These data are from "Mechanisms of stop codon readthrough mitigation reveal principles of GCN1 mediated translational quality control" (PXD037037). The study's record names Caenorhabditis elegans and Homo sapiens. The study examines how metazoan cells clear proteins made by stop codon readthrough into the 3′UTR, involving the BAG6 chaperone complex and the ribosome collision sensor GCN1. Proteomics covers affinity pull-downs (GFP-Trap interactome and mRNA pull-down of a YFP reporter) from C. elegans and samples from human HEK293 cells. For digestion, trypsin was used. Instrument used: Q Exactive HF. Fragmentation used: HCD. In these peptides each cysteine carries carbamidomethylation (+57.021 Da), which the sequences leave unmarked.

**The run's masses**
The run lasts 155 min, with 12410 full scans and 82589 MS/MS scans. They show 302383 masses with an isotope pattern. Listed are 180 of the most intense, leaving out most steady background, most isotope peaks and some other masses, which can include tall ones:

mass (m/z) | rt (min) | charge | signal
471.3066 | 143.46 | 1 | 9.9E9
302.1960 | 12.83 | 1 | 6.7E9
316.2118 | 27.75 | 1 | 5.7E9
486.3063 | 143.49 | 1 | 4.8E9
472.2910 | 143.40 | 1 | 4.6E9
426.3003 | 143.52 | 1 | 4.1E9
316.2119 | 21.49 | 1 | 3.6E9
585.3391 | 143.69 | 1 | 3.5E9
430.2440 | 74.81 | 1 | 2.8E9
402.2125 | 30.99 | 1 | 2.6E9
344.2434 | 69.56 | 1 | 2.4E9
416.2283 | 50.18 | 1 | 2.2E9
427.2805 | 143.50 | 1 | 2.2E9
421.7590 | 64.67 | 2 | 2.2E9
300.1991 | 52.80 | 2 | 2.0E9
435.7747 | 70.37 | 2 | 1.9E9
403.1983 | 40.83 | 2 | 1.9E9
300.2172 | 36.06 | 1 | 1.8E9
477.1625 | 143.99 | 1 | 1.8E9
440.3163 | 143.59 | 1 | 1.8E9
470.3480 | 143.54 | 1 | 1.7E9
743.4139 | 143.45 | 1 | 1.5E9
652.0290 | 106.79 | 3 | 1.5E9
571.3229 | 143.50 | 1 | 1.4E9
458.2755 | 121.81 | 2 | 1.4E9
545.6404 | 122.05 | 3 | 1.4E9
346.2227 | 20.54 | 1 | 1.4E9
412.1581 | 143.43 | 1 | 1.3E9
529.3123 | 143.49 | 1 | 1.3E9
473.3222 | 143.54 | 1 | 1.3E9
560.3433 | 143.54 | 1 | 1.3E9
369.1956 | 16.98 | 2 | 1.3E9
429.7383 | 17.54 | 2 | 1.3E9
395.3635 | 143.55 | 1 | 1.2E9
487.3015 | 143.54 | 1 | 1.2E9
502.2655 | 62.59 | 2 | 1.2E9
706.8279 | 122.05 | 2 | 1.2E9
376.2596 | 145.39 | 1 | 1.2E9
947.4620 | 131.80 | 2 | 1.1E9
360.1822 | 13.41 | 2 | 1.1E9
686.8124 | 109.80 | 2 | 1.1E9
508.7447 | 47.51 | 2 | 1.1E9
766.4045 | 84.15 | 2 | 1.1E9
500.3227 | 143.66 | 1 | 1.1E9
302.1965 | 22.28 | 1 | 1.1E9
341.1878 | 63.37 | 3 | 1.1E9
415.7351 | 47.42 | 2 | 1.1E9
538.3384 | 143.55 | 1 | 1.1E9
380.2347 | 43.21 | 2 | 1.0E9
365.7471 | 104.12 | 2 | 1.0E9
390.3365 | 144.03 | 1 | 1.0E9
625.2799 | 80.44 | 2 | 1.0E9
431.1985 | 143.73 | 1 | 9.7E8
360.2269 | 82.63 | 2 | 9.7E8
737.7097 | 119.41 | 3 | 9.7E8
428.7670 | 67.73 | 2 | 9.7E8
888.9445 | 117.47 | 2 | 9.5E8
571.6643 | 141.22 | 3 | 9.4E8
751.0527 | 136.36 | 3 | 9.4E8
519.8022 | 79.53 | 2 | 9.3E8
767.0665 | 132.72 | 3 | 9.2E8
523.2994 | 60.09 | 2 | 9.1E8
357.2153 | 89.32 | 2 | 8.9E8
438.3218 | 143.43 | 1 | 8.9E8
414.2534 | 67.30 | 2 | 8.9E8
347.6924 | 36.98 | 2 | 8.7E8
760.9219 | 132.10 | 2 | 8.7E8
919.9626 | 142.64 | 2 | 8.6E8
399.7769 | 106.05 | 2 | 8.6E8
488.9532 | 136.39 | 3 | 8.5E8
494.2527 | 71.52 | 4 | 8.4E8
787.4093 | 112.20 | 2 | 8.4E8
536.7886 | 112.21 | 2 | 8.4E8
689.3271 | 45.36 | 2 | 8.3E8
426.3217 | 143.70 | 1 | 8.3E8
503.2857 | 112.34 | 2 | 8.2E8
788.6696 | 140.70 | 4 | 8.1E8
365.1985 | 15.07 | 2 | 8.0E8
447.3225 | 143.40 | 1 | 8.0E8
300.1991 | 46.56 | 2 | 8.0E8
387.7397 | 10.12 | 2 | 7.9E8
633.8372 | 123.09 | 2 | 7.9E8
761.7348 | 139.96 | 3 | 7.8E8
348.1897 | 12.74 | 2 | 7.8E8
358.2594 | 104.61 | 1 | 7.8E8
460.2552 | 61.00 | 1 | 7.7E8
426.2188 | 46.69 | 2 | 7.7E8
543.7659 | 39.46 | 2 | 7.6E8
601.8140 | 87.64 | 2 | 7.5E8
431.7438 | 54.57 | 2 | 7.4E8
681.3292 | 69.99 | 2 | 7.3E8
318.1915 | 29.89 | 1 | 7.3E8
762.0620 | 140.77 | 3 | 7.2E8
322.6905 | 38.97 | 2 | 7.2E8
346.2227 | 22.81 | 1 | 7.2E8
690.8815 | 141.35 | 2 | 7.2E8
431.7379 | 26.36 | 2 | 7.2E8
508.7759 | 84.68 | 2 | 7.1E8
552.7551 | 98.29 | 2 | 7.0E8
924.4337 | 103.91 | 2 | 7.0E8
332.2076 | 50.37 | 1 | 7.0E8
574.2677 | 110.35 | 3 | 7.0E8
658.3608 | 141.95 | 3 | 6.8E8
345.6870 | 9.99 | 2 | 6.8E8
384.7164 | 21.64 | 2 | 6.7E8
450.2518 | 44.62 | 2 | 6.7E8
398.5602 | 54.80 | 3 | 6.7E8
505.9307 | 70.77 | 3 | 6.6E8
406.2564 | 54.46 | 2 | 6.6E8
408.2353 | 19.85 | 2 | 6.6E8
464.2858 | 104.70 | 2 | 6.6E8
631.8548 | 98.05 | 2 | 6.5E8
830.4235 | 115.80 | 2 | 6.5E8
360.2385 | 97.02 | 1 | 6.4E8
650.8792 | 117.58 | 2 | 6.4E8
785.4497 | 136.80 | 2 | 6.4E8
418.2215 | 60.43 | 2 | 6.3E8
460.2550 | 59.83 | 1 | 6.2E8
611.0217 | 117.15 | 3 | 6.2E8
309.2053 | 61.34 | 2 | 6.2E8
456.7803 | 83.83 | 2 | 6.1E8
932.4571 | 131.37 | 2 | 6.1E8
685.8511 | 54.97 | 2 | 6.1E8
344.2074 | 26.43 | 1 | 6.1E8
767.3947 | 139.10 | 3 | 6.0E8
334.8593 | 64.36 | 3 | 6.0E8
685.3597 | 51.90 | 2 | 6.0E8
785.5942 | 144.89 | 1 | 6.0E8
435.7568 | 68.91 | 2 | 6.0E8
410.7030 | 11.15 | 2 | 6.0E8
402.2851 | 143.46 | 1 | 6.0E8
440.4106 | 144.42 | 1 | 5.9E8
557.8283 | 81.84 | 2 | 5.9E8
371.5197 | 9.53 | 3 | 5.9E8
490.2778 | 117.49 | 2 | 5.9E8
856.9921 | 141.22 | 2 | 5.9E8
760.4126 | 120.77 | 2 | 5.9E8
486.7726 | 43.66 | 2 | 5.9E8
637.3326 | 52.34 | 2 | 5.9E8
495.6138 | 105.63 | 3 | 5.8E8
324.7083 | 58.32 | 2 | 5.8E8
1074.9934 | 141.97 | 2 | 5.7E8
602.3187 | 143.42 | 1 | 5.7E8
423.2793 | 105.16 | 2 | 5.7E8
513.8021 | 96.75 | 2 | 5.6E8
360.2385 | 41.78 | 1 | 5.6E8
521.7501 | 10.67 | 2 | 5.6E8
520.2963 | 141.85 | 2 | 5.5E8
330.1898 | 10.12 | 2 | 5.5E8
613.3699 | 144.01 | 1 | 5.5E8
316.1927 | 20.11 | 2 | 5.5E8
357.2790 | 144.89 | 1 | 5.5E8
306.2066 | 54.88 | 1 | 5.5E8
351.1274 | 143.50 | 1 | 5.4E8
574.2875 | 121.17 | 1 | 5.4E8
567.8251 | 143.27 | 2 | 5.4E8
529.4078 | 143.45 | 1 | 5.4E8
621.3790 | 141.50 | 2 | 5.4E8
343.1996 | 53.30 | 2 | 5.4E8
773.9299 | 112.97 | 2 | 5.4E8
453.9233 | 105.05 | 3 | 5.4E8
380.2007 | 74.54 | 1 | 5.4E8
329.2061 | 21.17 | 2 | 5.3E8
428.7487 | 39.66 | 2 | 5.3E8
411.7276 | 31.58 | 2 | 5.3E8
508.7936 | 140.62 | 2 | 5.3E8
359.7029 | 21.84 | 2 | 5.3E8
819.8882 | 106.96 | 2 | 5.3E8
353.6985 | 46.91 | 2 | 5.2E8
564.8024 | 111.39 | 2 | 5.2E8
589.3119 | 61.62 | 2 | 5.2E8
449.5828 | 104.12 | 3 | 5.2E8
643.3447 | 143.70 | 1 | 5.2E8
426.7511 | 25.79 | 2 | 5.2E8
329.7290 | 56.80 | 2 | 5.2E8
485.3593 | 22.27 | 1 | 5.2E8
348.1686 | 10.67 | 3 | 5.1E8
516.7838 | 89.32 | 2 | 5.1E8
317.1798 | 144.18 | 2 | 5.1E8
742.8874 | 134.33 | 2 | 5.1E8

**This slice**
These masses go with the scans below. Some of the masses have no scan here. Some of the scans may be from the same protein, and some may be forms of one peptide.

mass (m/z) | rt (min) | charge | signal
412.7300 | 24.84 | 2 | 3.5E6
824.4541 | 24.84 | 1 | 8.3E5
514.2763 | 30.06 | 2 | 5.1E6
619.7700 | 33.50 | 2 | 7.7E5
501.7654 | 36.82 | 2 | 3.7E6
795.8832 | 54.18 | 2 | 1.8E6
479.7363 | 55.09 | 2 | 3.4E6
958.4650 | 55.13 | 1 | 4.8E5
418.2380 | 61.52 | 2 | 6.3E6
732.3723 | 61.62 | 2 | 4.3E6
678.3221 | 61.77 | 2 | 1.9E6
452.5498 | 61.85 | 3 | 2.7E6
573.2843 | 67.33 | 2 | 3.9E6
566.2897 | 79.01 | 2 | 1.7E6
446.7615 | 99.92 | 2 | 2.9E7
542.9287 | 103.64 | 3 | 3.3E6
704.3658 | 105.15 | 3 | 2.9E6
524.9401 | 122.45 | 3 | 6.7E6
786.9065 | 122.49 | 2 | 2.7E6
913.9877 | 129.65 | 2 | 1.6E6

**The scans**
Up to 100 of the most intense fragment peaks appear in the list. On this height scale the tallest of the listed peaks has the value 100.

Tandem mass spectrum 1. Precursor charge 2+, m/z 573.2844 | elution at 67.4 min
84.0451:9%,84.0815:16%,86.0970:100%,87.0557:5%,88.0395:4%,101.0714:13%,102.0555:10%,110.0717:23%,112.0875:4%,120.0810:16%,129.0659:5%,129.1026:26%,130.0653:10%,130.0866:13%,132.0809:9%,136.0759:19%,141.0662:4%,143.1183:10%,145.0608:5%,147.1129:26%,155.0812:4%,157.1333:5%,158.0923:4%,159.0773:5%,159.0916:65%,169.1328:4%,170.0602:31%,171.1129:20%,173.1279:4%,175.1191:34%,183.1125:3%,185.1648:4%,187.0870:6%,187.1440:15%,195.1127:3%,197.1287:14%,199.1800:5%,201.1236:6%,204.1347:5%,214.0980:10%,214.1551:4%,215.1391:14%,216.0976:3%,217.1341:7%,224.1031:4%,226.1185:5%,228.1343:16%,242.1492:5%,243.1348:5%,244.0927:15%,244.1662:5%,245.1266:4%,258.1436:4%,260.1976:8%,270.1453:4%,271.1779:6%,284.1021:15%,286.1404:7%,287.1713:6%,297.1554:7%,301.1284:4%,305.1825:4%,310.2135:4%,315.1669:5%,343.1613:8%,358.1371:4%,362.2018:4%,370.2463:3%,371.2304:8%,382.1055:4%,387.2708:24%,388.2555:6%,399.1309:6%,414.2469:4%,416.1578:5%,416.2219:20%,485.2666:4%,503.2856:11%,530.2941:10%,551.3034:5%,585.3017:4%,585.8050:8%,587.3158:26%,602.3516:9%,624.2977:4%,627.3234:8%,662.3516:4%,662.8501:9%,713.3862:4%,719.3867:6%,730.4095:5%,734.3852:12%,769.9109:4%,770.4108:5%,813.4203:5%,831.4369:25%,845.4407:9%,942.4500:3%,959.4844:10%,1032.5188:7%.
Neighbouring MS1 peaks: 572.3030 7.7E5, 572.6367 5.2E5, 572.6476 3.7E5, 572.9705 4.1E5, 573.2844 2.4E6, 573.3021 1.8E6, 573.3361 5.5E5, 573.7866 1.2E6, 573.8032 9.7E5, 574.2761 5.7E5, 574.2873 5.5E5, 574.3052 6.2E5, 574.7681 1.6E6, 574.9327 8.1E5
Peak labels:
- y1, 147.1129
- y2, 260.1976
- y3, 388.2555
- y4, 503.2856
- y5, 602.3516
- y6, 730.4095
- y7, 845.4407
- y8, 959.4844
- b2, 301.1284
- b3, 416.1578
- y1-H2O, 129.1026
- y1-NH3, 130.0866
- y3-H2O, 370.2463
- y3-NH3, 371.2304
- y4-H2O, 485.2666
- y6-NH3, 713.3862
- y8-NH3, 942.4500
- b2-NH3, 284.1021
- b3-NH3, 399.1309
- internal DQV, 343.1613
- internal NDQ, 358.1371
- Q-NH3 immonium, 84.0451
- K-NH3 immonium, 84.0815
- L/I immonium, 86.0970
- N immonium, 87.0557
- D immonium, 88.0395
- Q immonium, 101.0714
- W immonium, 159.0916
Call: WNDQVDQLK
Confidence in the match: 0.99
Source protein: TPR_MLP1_2 domain-containing protein (CELE_Y39G10AR.11, Q95XR6)
Looks chimeric with: LGGSPFGPAGTGK, 2+, precursor 573.30. Ions: b2 171.1129, y2 204.1347, b3 228.1343, y3 305.1825, b4 315.1669, y4 362.2018, y6 530.2941, y7 587.3158, y8 734.3852, y9 831.4369, y12 1032.5188

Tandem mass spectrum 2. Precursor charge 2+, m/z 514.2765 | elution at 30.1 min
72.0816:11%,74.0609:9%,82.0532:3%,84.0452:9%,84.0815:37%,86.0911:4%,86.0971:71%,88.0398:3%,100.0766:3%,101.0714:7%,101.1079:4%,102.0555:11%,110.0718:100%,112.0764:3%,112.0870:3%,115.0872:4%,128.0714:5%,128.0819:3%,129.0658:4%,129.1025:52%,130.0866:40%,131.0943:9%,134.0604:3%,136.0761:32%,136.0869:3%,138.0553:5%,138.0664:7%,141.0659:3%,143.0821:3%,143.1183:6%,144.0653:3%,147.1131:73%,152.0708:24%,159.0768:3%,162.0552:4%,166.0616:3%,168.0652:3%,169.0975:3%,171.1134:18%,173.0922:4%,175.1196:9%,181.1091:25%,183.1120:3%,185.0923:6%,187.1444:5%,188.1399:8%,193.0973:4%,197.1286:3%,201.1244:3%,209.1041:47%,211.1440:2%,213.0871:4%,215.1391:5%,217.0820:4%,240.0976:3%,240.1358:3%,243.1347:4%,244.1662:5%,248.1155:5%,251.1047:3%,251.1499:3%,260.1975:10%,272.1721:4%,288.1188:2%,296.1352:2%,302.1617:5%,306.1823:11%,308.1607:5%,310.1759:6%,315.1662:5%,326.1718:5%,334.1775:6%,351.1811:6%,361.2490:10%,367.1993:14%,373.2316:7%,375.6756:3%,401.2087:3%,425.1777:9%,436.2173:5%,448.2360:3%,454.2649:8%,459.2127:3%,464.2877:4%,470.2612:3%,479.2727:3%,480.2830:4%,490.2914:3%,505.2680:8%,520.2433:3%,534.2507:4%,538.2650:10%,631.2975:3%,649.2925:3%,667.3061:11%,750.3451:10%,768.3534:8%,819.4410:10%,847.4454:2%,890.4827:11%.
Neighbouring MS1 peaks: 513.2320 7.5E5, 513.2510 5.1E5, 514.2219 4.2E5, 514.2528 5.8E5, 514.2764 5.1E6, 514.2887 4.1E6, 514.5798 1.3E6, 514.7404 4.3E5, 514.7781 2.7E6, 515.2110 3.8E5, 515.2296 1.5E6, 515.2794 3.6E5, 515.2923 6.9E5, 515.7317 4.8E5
Peak labels:
- y1, 147.1131
- y2, 260.1975
- y3, 361.2490
- y4, 490.2914
- y7, 819.4410
- y8, 890.4827
- b2, 209.1041
- b3, 296.1352
- b4, 425.1777
- b5, 538.2650
- b6, 667.3061
- b7, 768.3534
- y1-H2O, 129.1025
- y1-NH3, 130.0866
- b6-H2O, 649.2925
- b7-H2O, 750.3451
- b7-H2O++, 375.6756
- a2, 181.1091
- parent-H2O++, 505.2680
- internal AS-H2O, 141.0659
- internal AS, 159.0768
- internal TL-CO, 187.1444
- internal TL-H2O, 197.1286
- internal TL, 215.1391
- internal SE, 217.0820
- internal EI, 243.1347
- internal ASE, 288.1188
- internal SEIE, 459.2127
- T immonium, 74.0609
- E-H2O immonium, 84.0452
- K-NH3 immonium, 84.0815
- L/I immonium, 86.0971
- K immonium, 101.1079
- E immonium, 102.0555
- H immonium, 110.0718
Call: HASEIETLK
Confidence in the match: 0.99
Source protein: Amino acid transporter (aat-9, Q9NA91)

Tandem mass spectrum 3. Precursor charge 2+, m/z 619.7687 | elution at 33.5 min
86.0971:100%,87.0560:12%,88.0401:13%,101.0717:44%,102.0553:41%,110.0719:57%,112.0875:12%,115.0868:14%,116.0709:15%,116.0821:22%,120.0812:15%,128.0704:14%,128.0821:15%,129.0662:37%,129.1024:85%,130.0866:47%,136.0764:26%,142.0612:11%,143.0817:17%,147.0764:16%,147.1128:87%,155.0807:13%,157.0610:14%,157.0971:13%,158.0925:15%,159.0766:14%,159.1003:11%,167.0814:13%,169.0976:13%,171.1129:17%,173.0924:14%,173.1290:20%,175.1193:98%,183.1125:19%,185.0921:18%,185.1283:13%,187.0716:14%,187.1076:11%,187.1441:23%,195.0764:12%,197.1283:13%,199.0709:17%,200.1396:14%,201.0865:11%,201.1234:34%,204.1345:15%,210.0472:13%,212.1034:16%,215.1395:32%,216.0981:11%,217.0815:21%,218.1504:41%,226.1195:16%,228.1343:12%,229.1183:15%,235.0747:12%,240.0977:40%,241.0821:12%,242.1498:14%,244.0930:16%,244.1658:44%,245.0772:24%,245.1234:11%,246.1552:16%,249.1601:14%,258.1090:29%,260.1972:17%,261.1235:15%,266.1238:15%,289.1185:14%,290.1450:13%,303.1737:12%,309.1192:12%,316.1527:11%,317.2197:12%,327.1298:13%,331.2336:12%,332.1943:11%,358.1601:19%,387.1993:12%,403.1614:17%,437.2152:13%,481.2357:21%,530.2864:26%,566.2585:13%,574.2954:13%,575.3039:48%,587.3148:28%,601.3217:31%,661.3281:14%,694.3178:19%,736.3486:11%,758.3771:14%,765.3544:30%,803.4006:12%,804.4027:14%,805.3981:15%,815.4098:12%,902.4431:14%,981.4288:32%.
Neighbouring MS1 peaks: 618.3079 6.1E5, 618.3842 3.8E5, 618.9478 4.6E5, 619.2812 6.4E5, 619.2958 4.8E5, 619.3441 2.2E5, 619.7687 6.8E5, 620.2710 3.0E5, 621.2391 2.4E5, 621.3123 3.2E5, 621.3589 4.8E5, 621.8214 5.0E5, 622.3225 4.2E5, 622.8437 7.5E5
Peak labels:
- y1, 175.1193
- y2, 290.1450
- y3, 437.2152
- y4, 566.2585
- y5, 694.3178
- y6, 765.3544
- y8, 981.4288
- b2, 258.1090
- y1-NH3, 158.0925
- b2-H2O, 240.0977
- b2-NH3, 241.0821
- b3-H2O, 327.1298
- a1, 102.0553
- D immonium, 88.0401
- Q immonium, 101.0717
- R-NH3 immonium, 112.0875
- F immonium, 120.0812
Call: EQSEAQEFDR
Confidence in the match: 0.99
Source protein: TPR_MLP1_2 domain-containing protein (CELE_Y39G10AR.11, Q95XR6)

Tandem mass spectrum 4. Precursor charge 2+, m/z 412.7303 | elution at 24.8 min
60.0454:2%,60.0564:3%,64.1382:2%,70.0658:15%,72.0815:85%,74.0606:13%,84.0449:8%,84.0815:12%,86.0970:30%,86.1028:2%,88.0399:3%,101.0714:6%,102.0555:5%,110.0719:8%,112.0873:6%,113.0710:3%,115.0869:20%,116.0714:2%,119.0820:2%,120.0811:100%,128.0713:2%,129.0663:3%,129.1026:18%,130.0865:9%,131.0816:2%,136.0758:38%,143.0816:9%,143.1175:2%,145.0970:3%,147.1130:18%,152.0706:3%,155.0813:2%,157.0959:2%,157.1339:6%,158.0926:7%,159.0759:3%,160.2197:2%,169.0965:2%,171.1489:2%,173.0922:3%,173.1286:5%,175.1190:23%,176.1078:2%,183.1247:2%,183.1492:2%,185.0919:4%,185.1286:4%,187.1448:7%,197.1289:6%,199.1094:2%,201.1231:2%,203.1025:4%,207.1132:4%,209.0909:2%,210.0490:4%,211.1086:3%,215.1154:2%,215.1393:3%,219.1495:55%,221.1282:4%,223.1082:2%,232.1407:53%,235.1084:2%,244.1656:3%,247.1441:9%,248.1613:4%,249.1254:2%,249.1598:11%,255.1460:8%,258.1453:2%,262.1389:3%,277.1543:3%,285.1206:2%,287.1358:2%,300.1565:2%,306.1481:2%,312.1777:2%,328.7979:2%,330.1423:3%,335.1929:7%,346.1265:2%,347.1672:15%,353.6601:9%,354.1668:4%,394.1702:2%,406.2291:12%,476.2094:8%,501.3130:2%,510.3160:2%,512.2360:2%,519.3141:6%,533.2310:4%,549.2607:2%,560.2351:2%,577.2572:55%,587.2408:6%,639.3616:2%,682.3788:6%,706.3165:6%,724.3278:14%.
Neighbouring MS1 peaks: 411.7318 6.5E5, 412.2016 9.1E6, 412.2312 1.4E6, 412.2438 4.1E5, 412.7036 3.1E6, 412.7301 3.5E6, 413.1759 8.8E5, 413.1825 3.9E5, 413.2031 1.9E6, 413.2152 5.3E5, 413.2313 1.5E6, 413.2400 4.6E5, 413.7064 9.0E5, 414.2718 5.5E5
Peak labels:
- y1, 147.1130
- y2, 248.1613
- y3, 335.1929
- y4, 406.2291
- y5, 519.3141
- y6, 682.3788
- b2, 143.0816
- b3, 306.1481
- y1-H2O, 129.1026
- y1-NH3, 130.0865
- a2, 115.0869
- S immonium, 60.0454
- T immonium, 74.0606
- K-NH3 immonium, 84.0815
- L/I immonium, 86.0970
- Y immonium, 136.0758
Call: AAYIASTK
Confidence in the match: 0.99
Source protein: Alpha-catenin-like protein hmp-1 (hmp-1, P90947)

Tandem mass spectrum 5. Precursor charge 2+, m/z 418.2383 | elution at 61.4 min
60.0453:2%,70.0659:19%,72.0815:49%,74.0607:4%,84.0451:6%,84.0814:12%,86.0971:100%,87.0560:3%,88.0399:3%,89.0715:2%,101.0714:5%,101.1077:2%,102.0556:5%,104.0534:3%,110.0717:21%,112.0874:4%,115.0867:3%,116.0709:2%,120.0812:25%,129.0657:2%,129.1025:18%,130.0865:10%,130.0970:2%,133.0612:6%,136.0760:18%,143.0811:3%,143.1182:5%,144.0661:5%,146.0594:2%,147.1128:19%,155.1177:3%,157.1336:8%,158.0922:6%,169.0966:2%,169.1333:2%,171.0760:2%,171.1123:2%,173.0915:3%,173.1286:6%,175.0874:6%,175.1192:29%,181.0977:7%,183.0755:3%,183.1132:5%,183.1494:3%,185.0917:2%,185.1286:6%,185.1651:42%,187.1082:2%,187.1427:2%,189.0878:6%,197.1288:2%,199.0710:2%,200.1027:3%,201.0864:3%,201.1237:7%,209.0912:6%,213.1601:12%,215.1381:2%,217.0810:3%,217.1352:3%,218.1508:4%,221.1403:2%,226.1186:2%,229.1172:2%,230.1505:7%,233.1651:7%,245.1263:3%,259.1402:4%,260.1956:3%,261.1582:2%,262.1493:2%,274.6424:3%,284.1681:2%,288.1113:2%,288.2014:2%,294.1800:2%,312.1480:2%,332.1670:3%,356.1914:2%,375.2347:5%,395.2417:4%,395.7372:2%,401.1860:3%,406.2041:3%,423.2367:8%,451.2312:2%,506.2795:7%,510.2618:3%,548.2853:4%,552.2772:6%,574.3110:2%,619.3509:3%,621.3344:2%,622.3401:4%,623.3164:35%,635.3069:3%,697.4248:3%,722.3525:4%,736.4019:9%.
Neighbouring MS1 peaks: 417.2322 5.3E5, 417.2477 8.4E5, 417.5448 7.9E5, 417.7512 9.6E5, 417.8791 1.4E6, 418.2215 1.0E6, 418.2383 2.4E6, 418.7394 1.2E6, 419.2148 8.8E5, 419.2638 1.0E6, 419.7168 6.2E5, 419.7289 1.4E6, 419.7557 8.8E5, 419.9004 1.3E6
Peak labels:
- y1, 175.1192
- y3, 423.2367
- y4, 552.2772
- y5, 623.3164
- y6, 736.4019
- b2, 213.1601
- y1-NH3, 158.0922
- y2-NH3, 259.1402
- a2, 185.1651
- internal LA-CO, 157.1336
- internal AE-CO, 173.0915
- internal AE-H2O, 183.0755
- internal LA, 185.1286
- internal AE, 201.0864
- V immonium, 72.0815
- T immonium, 74.0607
- E-H2O immonium, 84.0451
- L/I immonium, 86.0971
- E immonium, 102.0556
- R-NH3 immonium, 112.0874
- F immonium, 120.0812
Call: VLAEFTR
Confidence in the match: 0.95
Source protein: Alpha-catenin-like protein hmp-1 (hmp-1, P90947)

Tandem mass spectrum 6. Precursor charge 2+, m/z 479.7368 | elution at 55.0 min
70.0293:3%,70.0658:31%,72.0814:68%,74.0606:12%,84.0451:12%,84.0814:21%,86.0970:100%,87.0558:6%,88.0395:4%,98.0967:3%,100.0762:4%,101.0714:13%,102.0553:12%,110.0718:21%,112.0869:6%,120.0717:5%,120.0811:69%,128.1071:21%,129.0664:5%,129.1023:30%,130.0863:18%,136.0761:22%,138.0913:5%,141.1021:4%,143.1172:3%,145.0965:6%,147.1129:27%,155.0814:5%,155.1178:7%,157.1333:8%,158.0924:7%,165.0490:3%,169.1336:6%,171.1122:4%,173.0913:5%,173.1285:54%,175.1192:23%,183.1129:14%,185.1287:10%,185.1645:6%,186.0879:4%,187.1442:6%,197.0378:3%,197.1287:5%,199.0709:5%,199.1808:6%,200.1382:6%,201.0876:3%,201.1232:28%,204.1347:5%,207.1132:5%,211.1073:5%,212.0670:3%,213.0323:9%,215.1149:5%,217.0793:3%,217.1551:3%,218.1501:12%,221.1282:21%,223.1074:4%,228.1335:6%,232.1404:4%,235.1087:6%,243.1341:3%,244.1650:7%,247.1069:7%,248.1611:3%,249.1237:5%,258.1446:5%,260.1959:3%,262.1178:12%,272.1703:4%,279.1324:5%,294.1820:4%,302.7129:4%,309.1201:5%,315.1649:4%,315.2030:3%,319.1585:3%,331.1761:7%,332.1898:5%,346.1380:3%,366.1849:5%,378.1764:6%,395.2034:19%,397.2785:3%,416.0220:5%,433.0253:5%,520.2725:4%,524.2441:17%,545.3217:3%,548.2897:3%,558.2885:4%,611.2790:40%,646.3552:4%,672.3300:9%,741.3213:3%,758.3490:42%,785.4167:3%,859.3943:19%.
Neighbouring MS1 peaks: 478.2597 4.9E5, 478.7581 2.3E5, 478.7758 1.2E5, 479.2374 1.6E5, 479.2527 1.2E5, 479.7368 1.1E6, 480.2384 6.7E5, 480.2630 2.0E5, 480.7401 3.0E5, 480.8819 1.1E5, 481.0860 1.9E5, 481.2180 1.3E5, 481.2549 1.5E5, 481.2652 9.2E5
Peak labels:
- y1, 175.1192
- y2, 232.1404
- y3, 395.2034
- y4, 524.2441
- y5, 611.2790
- y6, 758.3490
- y7, 859.3943
- b2, 201.1232
- y1-NH3, 158.0924
- y2-NH3, 215.1149
- y3-NH3, 378.1764
- y6-NH3, 741.3213
- b2-H2O, 183.1129
- a2, 173.1285
- V immonium, 72.0814
- T immonium, 74.0606
- E-H2O immonium, 84.0451
- E immonium, 102.0553
- R-NH3 immonium, 112.0869
- F immonium, 120.0811
- Y immonium, 136.0761
Call: VTFSEYGR
Confidence in the match: 0.99
Source protein: Alpha-catenin-like protein hmp-1 (hmp-1, P90947)

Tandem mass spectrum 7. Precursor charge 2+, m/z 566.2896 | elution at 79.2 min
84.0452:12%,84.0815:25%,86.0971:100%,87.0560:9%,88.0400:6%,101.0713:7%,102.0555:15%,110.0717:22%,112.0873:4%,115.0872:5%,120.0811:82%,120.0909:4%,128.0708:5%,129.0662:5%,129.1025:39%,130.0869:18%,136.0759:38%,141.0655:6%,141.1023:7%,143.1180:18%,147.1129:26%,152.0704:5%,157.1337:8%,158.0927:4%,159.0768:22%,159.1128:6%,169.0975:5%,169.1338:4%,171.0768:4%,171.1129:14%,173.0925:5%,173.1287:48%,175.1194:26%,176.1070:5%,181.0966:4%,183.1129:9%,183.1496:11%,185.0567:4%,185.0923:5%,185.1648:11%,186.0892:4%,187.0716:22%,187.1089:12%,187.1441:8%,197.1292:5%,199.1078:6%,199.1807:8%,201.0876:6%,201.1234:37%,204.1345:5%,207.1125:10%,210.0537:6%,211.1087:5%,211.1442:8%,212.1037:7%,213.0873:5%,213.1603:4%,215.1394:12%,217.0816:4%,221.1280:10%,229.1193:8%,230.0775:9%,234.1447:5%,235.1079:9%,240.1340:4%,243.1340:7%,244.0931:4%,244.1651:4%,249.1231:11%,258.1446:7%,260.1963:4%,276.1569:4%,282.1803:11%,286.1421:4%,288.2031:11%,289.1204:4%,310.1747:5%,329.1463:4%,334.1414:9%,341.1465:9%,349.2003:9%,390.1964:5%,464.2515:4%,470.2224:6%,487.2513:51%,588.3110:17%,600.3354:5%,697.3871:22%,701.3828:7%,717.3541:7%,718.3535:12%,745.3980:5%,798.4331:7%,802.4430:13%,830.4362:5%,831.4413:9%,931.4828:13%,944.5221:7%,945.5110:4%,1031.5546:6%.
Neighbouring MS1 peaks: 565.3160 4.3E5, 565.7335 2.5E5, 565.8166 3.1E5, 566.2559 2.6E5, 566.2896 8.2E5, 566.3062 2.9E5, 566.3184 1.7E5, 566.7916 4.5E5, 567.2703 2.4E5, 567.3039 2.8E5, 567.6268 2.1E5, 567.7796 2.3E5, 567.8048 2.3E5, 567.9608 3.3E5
Peak labels:
- y1, 147.1129
- y2, 276.1569
- y3, 390.1964
- y4, 487.2513
- y5, 600.3354
- y6, 697.3871
- y6++, 349.2003
- y7, 798.4331
- y8, 945.5110
- b2, 187.0716
- b3, 334.1414
- y1-H2O, 129.1025
- y1-NH3, 130.0869
- y2-H2O, 258.1446
- y4-NH3, 470.2224
- y8-H2O++, 464.2515
- a1, 88.0400
- a2, 159.0768
- internal PNE, 341.1465
- E-H2O immonium, 84.0452
- K-NH3 immonium, 84.0815
- L/I immonium, 86.0971
- N immonium, 87.0560
- E immonium, 102.0555
- F immonium, 120.0811
Call: DAFTPLPNEK
Confidence in the match: 0.99
Source protein: Amino acid transporter (aat-9, Q9NA91)

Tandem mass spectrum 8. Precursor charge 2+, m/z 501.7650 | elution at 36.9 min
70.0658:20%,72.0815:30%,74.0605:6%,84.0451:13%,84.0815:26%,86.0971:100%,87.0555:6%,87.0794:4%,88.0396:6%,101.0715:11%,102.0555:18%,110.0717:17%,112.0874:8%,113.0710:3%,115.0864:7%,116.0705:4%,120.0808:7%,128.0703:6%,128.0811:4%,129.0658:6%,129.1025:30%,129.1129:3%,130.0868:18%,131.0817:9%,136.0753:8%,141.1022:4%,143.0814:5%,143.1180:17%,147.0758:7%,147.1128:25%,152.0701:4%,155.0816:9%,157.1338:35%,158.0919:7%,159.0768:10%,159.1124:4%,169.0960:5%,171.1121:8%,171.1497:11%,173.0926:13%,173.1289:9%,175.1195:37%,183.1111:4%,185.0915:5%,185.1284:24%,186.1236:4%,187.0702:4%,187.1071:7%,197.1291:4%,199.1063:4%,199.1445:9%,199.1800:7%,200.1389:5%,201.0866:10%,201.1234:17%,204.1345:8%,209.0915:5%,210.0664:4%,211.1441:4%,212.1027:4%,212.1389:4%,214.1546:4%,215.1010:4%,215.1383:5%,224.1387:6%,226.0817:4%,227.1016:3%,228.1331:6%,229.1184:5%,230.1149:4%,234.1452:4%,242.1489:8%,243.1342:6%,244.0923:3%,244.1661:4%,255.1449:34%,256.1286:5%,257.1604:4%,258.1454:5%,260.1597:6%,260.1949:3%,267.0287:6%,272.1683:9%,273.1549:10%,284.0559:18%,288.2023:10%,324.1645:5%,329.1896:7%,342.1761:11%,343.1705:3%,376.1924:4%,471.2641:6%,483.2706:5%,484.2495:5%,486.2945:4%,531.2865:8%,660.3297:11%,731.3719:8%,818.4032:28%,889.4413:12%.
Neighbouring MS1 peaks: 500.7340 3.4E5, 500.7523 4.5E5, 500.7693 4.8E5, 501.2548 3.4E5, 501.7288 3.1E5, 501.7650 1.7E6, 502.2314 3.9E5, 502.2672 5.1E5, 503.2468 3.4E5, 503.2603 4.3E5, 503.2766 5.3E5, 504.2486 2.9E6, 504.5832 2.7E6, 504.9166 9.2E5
Peak labels:
- y1, 175.1195
- y2, 288.2023
- y4, 531.2865
- y5, 660.3297
- y6, 731.3719
- y7, 818.4032
- y8, 889.4413
- b2, 185.1284
- y1-NH3, 158.0919
- a2, 157.1338
- a3, 244.1661
- internal ASA-H2O, 212.1027
- internal ASA, 230.1149
- E-H2O immonium, 84.0451
- L/I immonium, 86.0971
- N immonium, 87.0555
- E immonium, 102.0555
- R-NH3 immonium, 112.0874
- R immonium, 129.1129
Call: LASAENEIR
Confidence in the match: 0.99
Source protein: TPR_MLP1_2 domain-containing protein (CELE_Y39G10AR.11, Q95XR6)

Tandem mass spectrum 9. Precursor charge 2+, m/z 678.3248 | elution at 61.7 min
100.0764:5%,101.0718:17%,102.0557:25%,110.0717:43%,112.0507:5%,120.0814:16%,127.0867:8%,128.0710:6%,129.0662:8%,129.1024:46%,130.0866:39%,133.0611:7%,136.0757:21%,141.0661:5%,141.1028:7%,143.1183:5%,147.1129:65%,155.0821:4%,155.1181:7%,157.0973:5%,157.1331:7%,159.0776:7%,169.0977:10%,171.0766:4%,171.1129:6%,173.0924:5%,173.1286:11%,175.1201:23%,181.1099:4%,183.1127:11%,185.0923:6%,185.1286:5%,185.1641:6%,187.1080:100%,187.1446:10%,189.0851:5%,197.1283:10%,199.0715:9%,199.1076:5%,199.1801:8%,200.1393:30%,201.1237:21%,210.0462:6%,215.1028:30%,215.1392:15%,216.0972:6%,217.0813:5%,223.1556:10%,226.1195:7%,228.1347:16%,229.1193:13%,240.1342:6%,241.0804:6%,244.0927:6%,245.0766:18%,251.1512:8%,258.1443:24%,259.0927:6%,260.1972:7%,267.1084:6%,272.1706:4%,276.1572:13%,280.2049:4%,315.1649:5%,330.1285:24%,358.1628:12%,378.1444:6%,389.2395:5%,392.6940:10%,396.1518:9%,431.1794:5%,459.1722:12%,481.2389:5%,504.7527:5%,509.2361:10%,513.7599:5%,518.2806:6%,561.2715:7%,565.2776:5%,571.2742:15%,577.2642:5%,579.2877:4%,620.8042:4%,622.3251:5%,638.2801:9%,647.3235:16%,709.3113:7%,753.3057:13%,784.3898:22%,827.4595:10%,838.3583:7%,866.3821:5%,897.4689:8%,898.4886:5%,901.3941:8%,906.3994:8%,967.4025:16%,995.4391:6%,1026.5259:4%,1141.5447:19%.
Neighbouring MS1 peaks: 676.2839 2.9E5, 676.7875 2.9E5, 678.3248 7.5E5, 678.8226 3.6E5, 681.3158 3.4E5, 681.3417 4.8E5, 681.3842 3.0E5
Peak labels:
- y1, 147.1129
- y2, 276.1572
- y3, 389.2395
- y4, 518.2806
- y5, 647.3235
- y6, 784.3898
- y6++, 392.6940
- y7, 897.4689
- y8, 1026.5259
- y8++, 513.7599
- y9, 1141.5447
- y9++, 571.2742
- y10++, 620.8042
- b2, 215.1028
- b3, 330.1285
- b4, 459.1722
- b6, 709.3113
- b7, 838.3583
- b8, 967.4025
- y1-H2O, 129.1024
- y1-NH3, 130.0866
- y2-H2O, 258.1443
- y5-H2O++, 315.1649
- y8-H2O++, 504.7527
- a2, 187.1080
- a4, 431.1794
- internal DE-CO, 217.0813
- internal LH-CO, 223.1556
- internal EE-H2O, 241.0804
- internal DE, 245.0766
- internal LH, 251.1512
- internal EE, 259.0927
- internal HE, 267.1084
- internal DEL, 358.1628
- internal HEE, 396.1518
- internal ELHE, 509.2361
- E immonium, 102.0557
- H immonium, 110.0717
Call: DVDELHEEIEK
Confidence in the match: 0.99
Source protein: TPR_MLP1_2 domain-containing protein (CELE_Y39G10AR.11, Q95XR6)

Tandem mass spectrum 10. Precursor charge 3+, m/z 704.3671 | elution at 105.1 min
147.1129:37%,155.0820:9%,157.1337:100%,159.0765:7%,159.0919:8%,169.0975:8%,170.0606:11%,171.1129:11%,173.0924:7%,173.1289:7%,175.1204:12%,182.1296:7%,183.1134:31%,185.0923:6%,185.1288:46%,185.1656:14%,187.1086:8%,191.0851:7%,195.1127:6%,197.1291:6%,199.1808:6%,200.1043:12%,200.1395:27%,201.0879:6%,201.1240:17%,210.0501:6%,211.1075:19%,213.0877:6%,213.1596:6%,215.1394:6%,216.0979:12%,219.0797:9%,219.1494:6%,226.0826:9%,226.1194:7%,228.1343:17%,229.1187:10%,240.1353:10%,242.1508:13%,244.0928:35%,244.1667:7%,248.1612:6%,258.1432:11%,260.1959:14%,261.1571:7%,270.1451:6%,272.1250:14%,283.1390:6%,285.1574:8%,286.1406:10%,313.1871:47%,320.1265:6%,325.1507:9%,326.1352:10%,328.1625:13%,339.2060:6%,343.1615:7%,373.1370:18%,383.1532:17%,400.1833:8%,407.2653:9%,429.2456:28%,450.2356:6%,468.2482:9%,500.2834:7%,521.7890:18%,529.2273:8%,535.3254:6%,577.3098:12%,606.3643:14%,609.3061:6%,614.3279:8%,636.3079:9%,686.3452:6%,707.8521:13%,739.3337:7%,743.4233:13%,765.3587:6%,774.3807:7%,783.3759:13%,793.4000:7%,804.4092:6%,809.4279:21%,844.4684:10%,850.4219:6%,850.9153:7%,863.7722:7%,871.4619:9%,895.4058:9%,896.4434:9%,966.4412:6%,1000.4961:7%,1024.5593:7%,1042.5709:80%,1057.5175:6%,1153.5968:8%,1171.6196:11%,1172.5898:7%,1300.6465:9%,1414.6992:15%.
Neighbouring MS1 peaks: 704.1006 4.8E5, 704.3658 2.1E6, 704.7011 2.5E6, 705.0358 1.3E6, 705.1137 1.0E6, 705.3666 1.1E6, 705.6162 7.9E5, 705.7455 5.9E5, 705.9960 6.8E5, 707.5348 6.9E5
Peak labels:
- y1, 147.1129
- y2, 260.1959
- y3, 407.2653
- y4, 535.3254
- y5, 606.3643
- y6, 743.4233
- y7, 844.4684
- y9, 1042.5709
- y9++, 521.7890
- y10, 1171.6196
- y11, 1300.6465
- y12, 1414.6992
- y12++, 707.8521
- y15++, 850.4219
- b2, 185.1288
- b3, 313.1871
- y9-H2O, 1024.5593
- y10-H2O, 1153.5968
- y10-H2O++, 577.3098
- a2, 157.1337
- internal VDG, 272.1250
- internal GIN, 285.1574
- internal DGI, 286.1406
- internal QVD, 343.1615
- internal NEE, 373.1370
- internal QVDG, 400.1833
- internal PTTHAQ, 636.3079
Call: AIQVDGINEEPTTHAQFLK
Confidence in the match: 0.99
Source protein: SAC domain-containing protein (figo-1, P90770)

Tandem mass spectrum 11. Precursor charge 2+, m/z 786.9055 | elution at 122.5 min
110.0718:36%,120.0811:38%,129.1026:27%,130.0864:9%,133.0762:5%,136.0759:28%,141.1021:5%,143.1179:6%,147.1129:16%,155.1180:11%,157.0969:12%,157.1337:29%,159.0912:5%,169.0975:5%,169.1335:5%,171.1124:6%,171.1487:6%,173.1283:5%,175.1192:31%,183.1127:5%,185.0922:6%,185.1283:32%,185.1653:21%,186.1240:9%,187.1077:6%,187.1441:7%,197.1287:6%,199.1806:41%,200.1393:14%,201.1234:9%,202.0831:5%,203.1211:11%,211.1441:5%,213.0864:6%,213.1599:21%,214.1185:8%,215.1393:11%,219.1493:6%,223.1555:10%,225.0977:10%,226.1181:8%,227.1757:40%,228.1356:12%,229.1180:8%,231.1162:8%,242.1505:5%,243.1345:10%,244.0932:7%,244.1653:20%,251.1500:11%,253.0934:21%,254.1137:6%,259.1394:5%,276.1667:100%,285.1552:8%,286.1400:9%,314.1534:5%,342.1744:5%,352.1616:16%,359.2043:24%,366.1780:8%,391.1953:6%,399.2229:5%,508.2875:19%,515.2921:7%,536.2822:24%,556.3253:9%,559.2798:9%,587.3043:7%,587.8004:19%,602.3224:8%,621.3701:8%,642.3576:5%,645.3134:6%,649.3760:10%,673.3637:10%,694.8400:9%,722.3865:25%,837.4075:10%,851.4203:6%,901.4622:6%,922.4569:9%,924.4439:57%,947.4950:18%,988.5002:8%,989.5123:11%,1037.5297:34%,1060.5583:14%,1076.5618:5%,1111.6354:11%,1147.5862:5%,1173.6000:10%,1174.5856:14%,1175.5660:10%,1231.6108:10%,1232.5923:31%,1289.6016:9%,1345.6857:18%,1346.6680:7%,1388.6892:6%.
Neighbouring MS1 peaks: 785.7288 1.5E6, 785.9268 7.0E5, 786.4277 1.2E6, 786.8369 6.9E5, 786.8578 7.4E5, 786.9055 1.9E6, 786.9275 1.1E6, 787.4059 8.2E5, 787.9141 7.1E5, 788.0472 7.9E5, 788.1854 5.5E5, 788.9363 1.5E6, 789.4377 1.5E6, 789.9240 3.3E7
Peak labels:
- y1, 175.1192
- y2, 276.1667
- y3, 391.1953
- y6, 722.3865
- y7, 837.4075
- y8, 924.4439
- y9, 1037.5297
- y10, 1174.5856
- y10++, 587.8004
- y11, 1289.6016
- y11++, 645.3134
- y12, 1388.6892
- y12++, 694.8400
- b2, 185.1283
- b4, 399.2229
- b5, 536.2822
- b6, 649.3760
- b8, 851.4203
- b9, 922.4569
- y2-NH3, 259.1394
- a2, 157.1337
- a5, 508.2875
- a6, 621.3701
- internal VDH, 352.1616
- internal DHI, 366.1780
- H immonium, 110.0718
- F immonium, 120.0811
Call: AIVDHISDAFLDTR
Confidence in the match: 0.99
Source protein: Alpha-catenin-like protein hmp-1 (hmp-1, P90947)

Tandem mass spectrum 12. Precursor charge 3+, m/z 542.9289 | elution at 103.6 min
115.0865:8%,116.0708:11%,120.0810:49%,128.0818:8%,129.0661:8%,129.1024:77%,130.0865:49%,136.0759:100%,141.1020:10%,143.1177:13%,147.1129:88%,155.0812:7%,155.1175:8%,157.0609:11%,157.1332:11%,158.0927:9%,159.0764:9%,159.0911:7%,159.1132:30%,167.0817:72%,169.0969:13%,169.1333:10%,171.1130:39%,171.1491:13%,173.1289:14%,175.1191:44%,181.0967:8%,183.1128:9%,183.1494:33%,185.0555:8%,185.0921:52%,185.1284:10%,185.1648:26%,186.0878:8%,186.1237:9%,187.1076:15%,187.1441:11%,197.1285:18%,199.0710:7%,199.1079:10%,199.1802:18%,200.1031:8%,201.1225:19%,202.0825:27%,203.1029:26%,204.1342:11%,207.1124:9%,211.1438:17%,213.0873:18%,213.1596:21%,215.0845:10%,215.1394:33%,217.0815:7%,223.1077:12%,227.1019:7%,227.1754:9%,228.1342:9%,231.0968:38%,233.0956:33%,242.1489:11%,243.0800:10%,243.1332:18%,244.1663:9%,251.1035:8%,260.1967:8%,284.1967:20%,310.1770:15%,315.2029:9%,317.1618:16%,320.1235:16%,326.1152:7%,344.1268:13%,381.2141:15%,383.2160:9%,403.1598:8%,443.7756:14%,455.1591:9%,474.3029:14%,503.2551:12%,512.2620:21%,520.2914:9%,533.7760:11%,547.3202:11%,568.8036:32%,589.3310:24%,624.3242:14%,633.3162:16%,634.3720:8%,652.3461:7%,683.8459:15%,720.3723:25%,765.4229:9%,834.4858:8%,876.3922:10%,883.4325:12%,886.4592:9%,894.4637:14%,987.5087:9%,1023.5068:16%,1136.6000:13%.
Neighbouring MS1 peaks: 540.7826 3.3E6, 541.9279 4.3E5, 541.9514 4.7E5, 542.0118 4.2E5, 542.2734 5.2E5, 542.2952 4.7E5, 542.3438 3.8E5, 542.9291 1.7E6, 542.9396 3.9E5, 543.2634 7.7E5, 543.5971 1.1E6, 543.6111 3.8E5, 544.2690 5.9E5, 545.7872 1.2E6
Peak labels:
- y1, 147.1129
- y2, 310.1770
- y3, 381.2141
- y5, 652.3461
- y6, 765.4229
- y6++, 383.2160
- y7, 894.4637
- y8, 1023.5068
- y8++, 512.2620
- y9, 1136.6000
- y9++, 568.8036
- y10++, 633.3162
- y11++, 683.8459
- y1-H2O, 129.1024
- y1-NH3, 130.0865
- y8-H2O++, 503.2551
- y10-H2O++, 624.3242
- b2-H2O, 243.0800
- b3-H2O, 344.1268
- a2, 233.0956
- Y immonium, 136.0759
Call: EMTELEELRDAYK
Confidence in the match: 0.99
Source protein: TPR_MLP1_2 domain-containing protein (CELE_Y39G10AR.11, Q95XR6)

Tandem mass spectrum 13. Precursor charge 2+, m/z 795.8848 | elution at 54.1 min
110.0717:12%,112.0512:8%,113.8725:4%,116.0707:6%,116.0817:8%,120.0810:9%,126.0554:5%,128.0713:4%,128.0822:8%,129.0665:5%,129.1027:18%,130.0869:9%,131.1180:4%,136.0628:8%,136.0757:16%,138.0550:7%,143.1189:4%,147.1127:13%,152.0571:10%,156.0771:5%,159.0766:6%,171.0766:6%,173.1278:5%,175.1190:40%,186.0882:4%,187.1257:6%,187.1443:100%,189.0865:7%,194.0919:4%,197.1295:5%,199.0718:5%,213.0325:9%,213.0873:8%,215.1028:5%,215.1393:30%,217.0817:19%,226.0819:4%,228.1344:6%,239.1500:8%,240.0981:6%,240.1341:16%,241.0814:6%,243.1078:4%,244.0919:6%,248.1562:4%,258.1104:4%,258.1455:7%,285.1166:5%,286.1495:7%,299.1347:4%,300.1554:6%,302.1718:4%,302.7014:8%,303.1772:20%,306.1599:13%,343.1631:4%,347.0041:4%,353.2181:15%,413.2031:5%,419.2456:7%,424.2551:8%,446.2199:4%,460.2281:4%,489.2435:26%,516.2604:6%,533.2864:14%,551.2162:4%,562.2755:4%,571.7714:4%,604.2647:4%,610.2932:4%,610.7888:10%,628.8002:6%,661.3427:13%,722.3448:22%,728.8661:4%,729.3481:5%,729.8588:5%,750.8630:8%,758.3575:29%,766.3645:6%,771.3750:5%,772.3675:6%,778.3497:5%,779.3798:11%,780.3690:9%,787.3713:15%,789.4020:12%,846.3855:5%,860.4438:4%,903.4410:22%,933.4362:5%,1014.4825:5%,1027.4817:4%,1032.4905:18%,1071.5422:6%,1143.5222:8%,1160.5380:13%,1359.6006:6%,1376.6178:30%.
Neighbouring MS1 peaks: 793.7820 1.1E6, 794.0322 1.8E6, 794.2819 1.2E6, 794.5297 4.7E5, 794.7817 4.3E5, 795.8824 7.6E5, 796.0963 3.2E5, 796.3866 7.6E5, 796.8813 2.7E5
Peak labels:
- y1, 175.1190
- y2, 306.1599
- y3, 419.2456
- y4, 533.2864
- y5, 661.3427
- y6, 789.4020
- y7, 903.4410
- y8, 1032.4905
- y9, 1160.5380
- y11, 1376.6178
- b2, 215.1393
- b3, 302.1718
- y4-NH3, 516.2604
- y6-NH3, 772.3675
- y8-H2O, 1014.4825
- y9-NH3, 1143.5222
- y9-H2O++, 571.7714
- y11-NH3, 1359.6006
- b2-H2O, 197.1295
- b4-H2O, 413.2031
- a2, 187.1443
- parent-NH3++, 787.3713
Call: TISEQENQQNLMR
Confidence in the match: 0.99
Source protein: Alpha-catenin-like protein hmp-1 (hmp-1, P90947)

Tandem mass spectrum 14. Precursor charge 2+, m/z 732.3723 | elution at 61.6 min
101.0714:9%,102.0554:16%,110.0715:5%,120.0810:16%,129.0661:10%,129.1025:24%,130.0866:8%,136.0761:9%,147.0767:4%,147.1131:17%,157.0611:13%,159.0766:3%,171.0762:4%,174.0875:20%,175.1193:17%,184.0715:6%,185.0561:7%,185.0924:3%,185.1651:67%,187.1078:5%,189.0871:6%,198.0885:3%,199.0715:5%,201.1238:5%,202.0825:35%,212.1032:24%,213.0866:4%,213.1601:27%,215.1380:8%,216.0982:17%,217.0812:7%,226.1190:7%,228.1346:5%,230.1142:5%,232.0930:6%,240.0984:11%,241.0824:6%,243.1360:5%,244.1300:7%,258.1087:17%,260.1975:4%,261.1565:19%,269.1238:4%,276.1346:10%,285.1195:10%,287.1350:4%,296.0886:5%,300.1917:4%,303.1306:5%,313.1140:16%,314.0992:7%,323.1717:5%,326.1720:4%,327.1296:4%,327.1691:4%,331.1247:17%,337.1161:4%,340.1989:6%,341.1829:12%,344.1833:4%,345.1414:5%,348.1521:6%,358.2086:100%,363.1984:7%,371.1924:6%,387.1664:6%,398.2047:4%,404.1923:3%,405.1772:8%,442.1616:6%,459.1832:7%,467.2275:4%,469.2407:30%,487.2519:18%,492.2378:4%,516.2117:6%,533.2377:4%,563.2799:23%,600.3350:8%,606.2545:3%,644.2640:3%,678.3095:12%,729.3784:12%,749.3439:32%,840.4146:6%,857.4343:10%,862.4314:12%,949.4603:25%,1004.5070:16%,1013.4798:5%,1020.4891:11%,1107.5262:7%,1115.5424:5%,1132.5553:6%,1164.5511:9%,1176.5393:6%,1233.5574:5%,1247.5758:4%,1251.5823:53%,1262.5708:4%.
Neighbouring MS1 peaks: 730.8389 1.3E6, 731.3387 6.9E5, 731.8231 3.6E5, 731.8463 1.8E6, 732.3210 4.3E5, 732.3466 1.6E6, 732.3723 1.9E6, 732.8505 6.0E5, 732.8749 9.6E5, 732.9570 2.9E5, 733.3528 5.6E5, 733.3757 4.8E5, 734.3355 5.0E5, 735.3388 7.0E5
Peak labels:
- y1, 175.1193
- y3, 363.1984
- y4, 492.2378
- y5, 563.2799
- y6, 678.3095
- y7, 749.3439
- y8, 862.4314
- y9, 949.4603
- y10, 1020.4891
- y11, 1107.5262
- y12, 1164.5511
- y13, 1251.5823
- b2, 213.1601
- b3, 300.1917
- a2, 185.1651
- internal GSA-H2O, 198.0885
- internal GSA, 216.0982
- internal VSG-H2O, 226.1190
- internal SGS, 232.0930
- internal VSG, 244.1300
- internal ADA, 258.1087
- internal SGSA, 303.1306
- internal IADA, 371.1924
- E immonium, 102.0554
Call: IVSGSASIADAESTR
Confidence in the match: 0.99
Source protein: Alpha-catenin-like protein hmp-1 (hmp-1, P90947)
Looks chimeric with: NSEQFQEIEPNK, 2+, precursor 731.85. Ions: y1 147.1131, b2 202.0825, y2 261.1565, b3 331.1247, y3 358.2086, b4 459.1832, y4 487.2519, y5 600.3350, b5 606.2545, y6 729.3784, y7 857.4343, y8 1004.5070

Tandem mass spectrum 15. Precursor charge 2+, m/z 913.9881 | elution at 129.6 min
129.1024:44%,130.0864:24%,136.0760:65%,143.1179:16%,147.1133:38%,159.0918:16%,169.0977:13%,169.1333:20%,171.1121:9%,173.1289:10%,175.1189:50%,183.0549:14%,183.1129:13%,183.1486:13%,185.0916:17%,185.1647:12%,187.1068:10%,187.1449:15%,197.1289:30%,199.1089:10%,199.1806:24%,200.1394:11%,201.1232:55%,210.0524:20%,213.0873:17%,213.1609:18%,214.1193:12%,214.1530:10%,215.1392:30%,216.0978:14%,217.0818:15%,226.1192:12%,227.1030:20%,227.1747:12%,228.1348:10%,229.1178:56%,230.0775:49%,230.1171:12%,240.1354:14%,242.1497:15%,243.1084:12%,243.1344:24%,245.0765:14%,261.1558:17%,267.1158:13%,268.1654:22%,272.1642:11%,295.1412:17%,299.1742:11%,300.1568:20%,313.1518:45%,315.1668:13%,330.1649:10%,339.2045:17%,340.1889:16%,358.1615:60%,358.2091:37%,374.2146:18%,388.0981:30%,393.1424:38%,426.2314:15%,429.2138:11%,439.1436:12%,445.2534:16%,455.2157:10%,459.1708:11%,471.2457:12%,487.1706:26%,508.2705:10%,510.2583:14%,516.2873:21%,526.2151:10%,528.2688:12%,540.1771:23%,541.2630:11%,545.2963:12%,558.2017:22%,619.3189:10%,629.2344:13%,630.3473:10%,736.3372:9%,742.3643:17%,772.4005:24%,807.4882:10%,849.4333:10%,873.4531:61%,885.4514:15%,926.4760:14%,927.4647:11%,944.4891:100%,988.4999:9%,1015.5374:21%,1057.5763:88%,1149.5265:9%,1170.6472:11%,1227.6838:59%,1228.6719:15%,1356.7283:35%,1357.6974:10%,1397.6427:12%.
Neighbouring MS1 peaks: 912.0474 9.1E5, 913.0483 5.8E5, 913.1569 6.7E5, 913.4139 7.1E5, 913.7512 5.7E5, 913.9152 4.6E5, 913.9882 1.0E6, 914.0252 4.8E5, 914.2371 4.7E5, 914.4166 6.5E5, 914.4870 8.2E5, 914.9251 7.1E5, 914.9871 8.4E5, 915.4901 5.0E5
Peak labels:
- y1, 175.1189
- y3, 374.2146
- y4, 445.2534
- y5, 516.2873
- y7, 772.4005
- y8, 873.4531
- y9, 944.4891
- y10, 1057.5763
- y11, 1170.6472
- y12, 1227.6838
- y13, 1356.7283
- b2, 229.1178
- b3, 358.1615
- b4, 471.2457
- y9-H2O, 926.4760
- y9-NH3, 927.4647
- a2, 201.1232
- a3, 330.1649
- internal AAA, 214.1193
- internal LEG, 300.1568
Call: IDELEGLLATQQAAAQR
Confidence in the match: 0.99
Source protein: TPR_MLP1_2 domain-containing protein (CELE_Y39G10AR.11, Q95XR6)

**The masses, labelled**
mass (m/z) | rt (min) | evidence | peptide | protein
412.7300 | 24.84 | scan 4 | AAYIASTK | hmp-1
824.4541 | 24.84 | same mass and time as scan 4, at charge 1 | AAYIASTK | hmp-1
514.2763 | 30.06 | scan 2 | HASEIETLK | aat-9
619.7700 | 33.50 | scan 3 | EQSEAQEFDR | TPR_MLP1_2 domain-containing protein (Q95XR6)
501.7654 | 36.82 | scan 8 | LASAENEIR | TPR_MLP1_2 domain-containing protein (Q95XR6)
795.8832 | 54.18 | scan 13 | TISEQENQQNLMR | hmp-1
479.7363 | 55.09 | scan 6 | VTFSEYGR | hmp-1
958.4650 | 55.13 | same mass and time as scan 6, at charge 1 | VTFSEYGR | hmp-1
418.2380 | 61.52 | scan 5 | VLAEFTR | hmp-1
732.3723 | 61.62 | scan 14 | IVSGSASIADAESTR | hmp-1
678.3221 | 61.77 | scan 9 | DVDELHEEIEK | TPR_MLP1_2 domain-containing protein (Q95XR6)
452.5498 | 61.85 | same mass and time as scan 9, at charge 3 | DVDELHEEIEK | TPR_MLP1_2 domain-containing protein (Q95XR6)
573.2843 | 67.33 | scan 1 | WNDQVDQLK | TPR_MLP1_2 domain-containing protein (Q95XR6)
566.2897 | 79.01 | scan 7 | DAFTPLPNEK | aat-9
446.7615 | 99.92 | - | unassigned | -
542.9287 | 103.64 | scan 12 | EMTELEELRDAYK | TPR_MLP1_2 domain-containing protein (Q95XR6)
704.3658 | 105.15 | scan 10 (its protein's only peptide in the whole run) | AIQVDGINEEPTTHAQFLK | figo-1 (rests on one peptide)
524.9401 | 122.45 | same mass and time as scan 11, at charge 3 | AIVDHISDAFLDTR | hmp-1
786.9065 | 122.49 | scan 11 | AIVDHISDAFLDTR | hmp-1
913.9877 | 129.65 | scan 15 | IDELEGLLATQQAAAQR | TPR_MLP1_2 domain-containing protein (Q95XR6)

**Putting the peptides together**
- Scans 1, 3, 8, 9, 12 and 15: 6 peptides of TPR_MLP1_2 domain-containing protein (CELE_Y39G10AR.11, Q95XR6). These scans cover residues 63-71, 104-114, 301-313, 391-407, 690-699 and 702-710 of its 788 residues.
- Scans 2 and 7: 2 peptides of Amino acid transporter (aat-9, Q9NA91). These scans cover residues 205-214 and 485-493 of its 541 residues.
- Scans 4, 5, 6, 11, 13 and 14: 6 peptides of Alpha-catenin-like protein hmp-1 (hmp-1, P90947). These scans cover residues 261-268, 306-320, 379-392, 668-680, 841-848 and 895-901 of its 927 residues.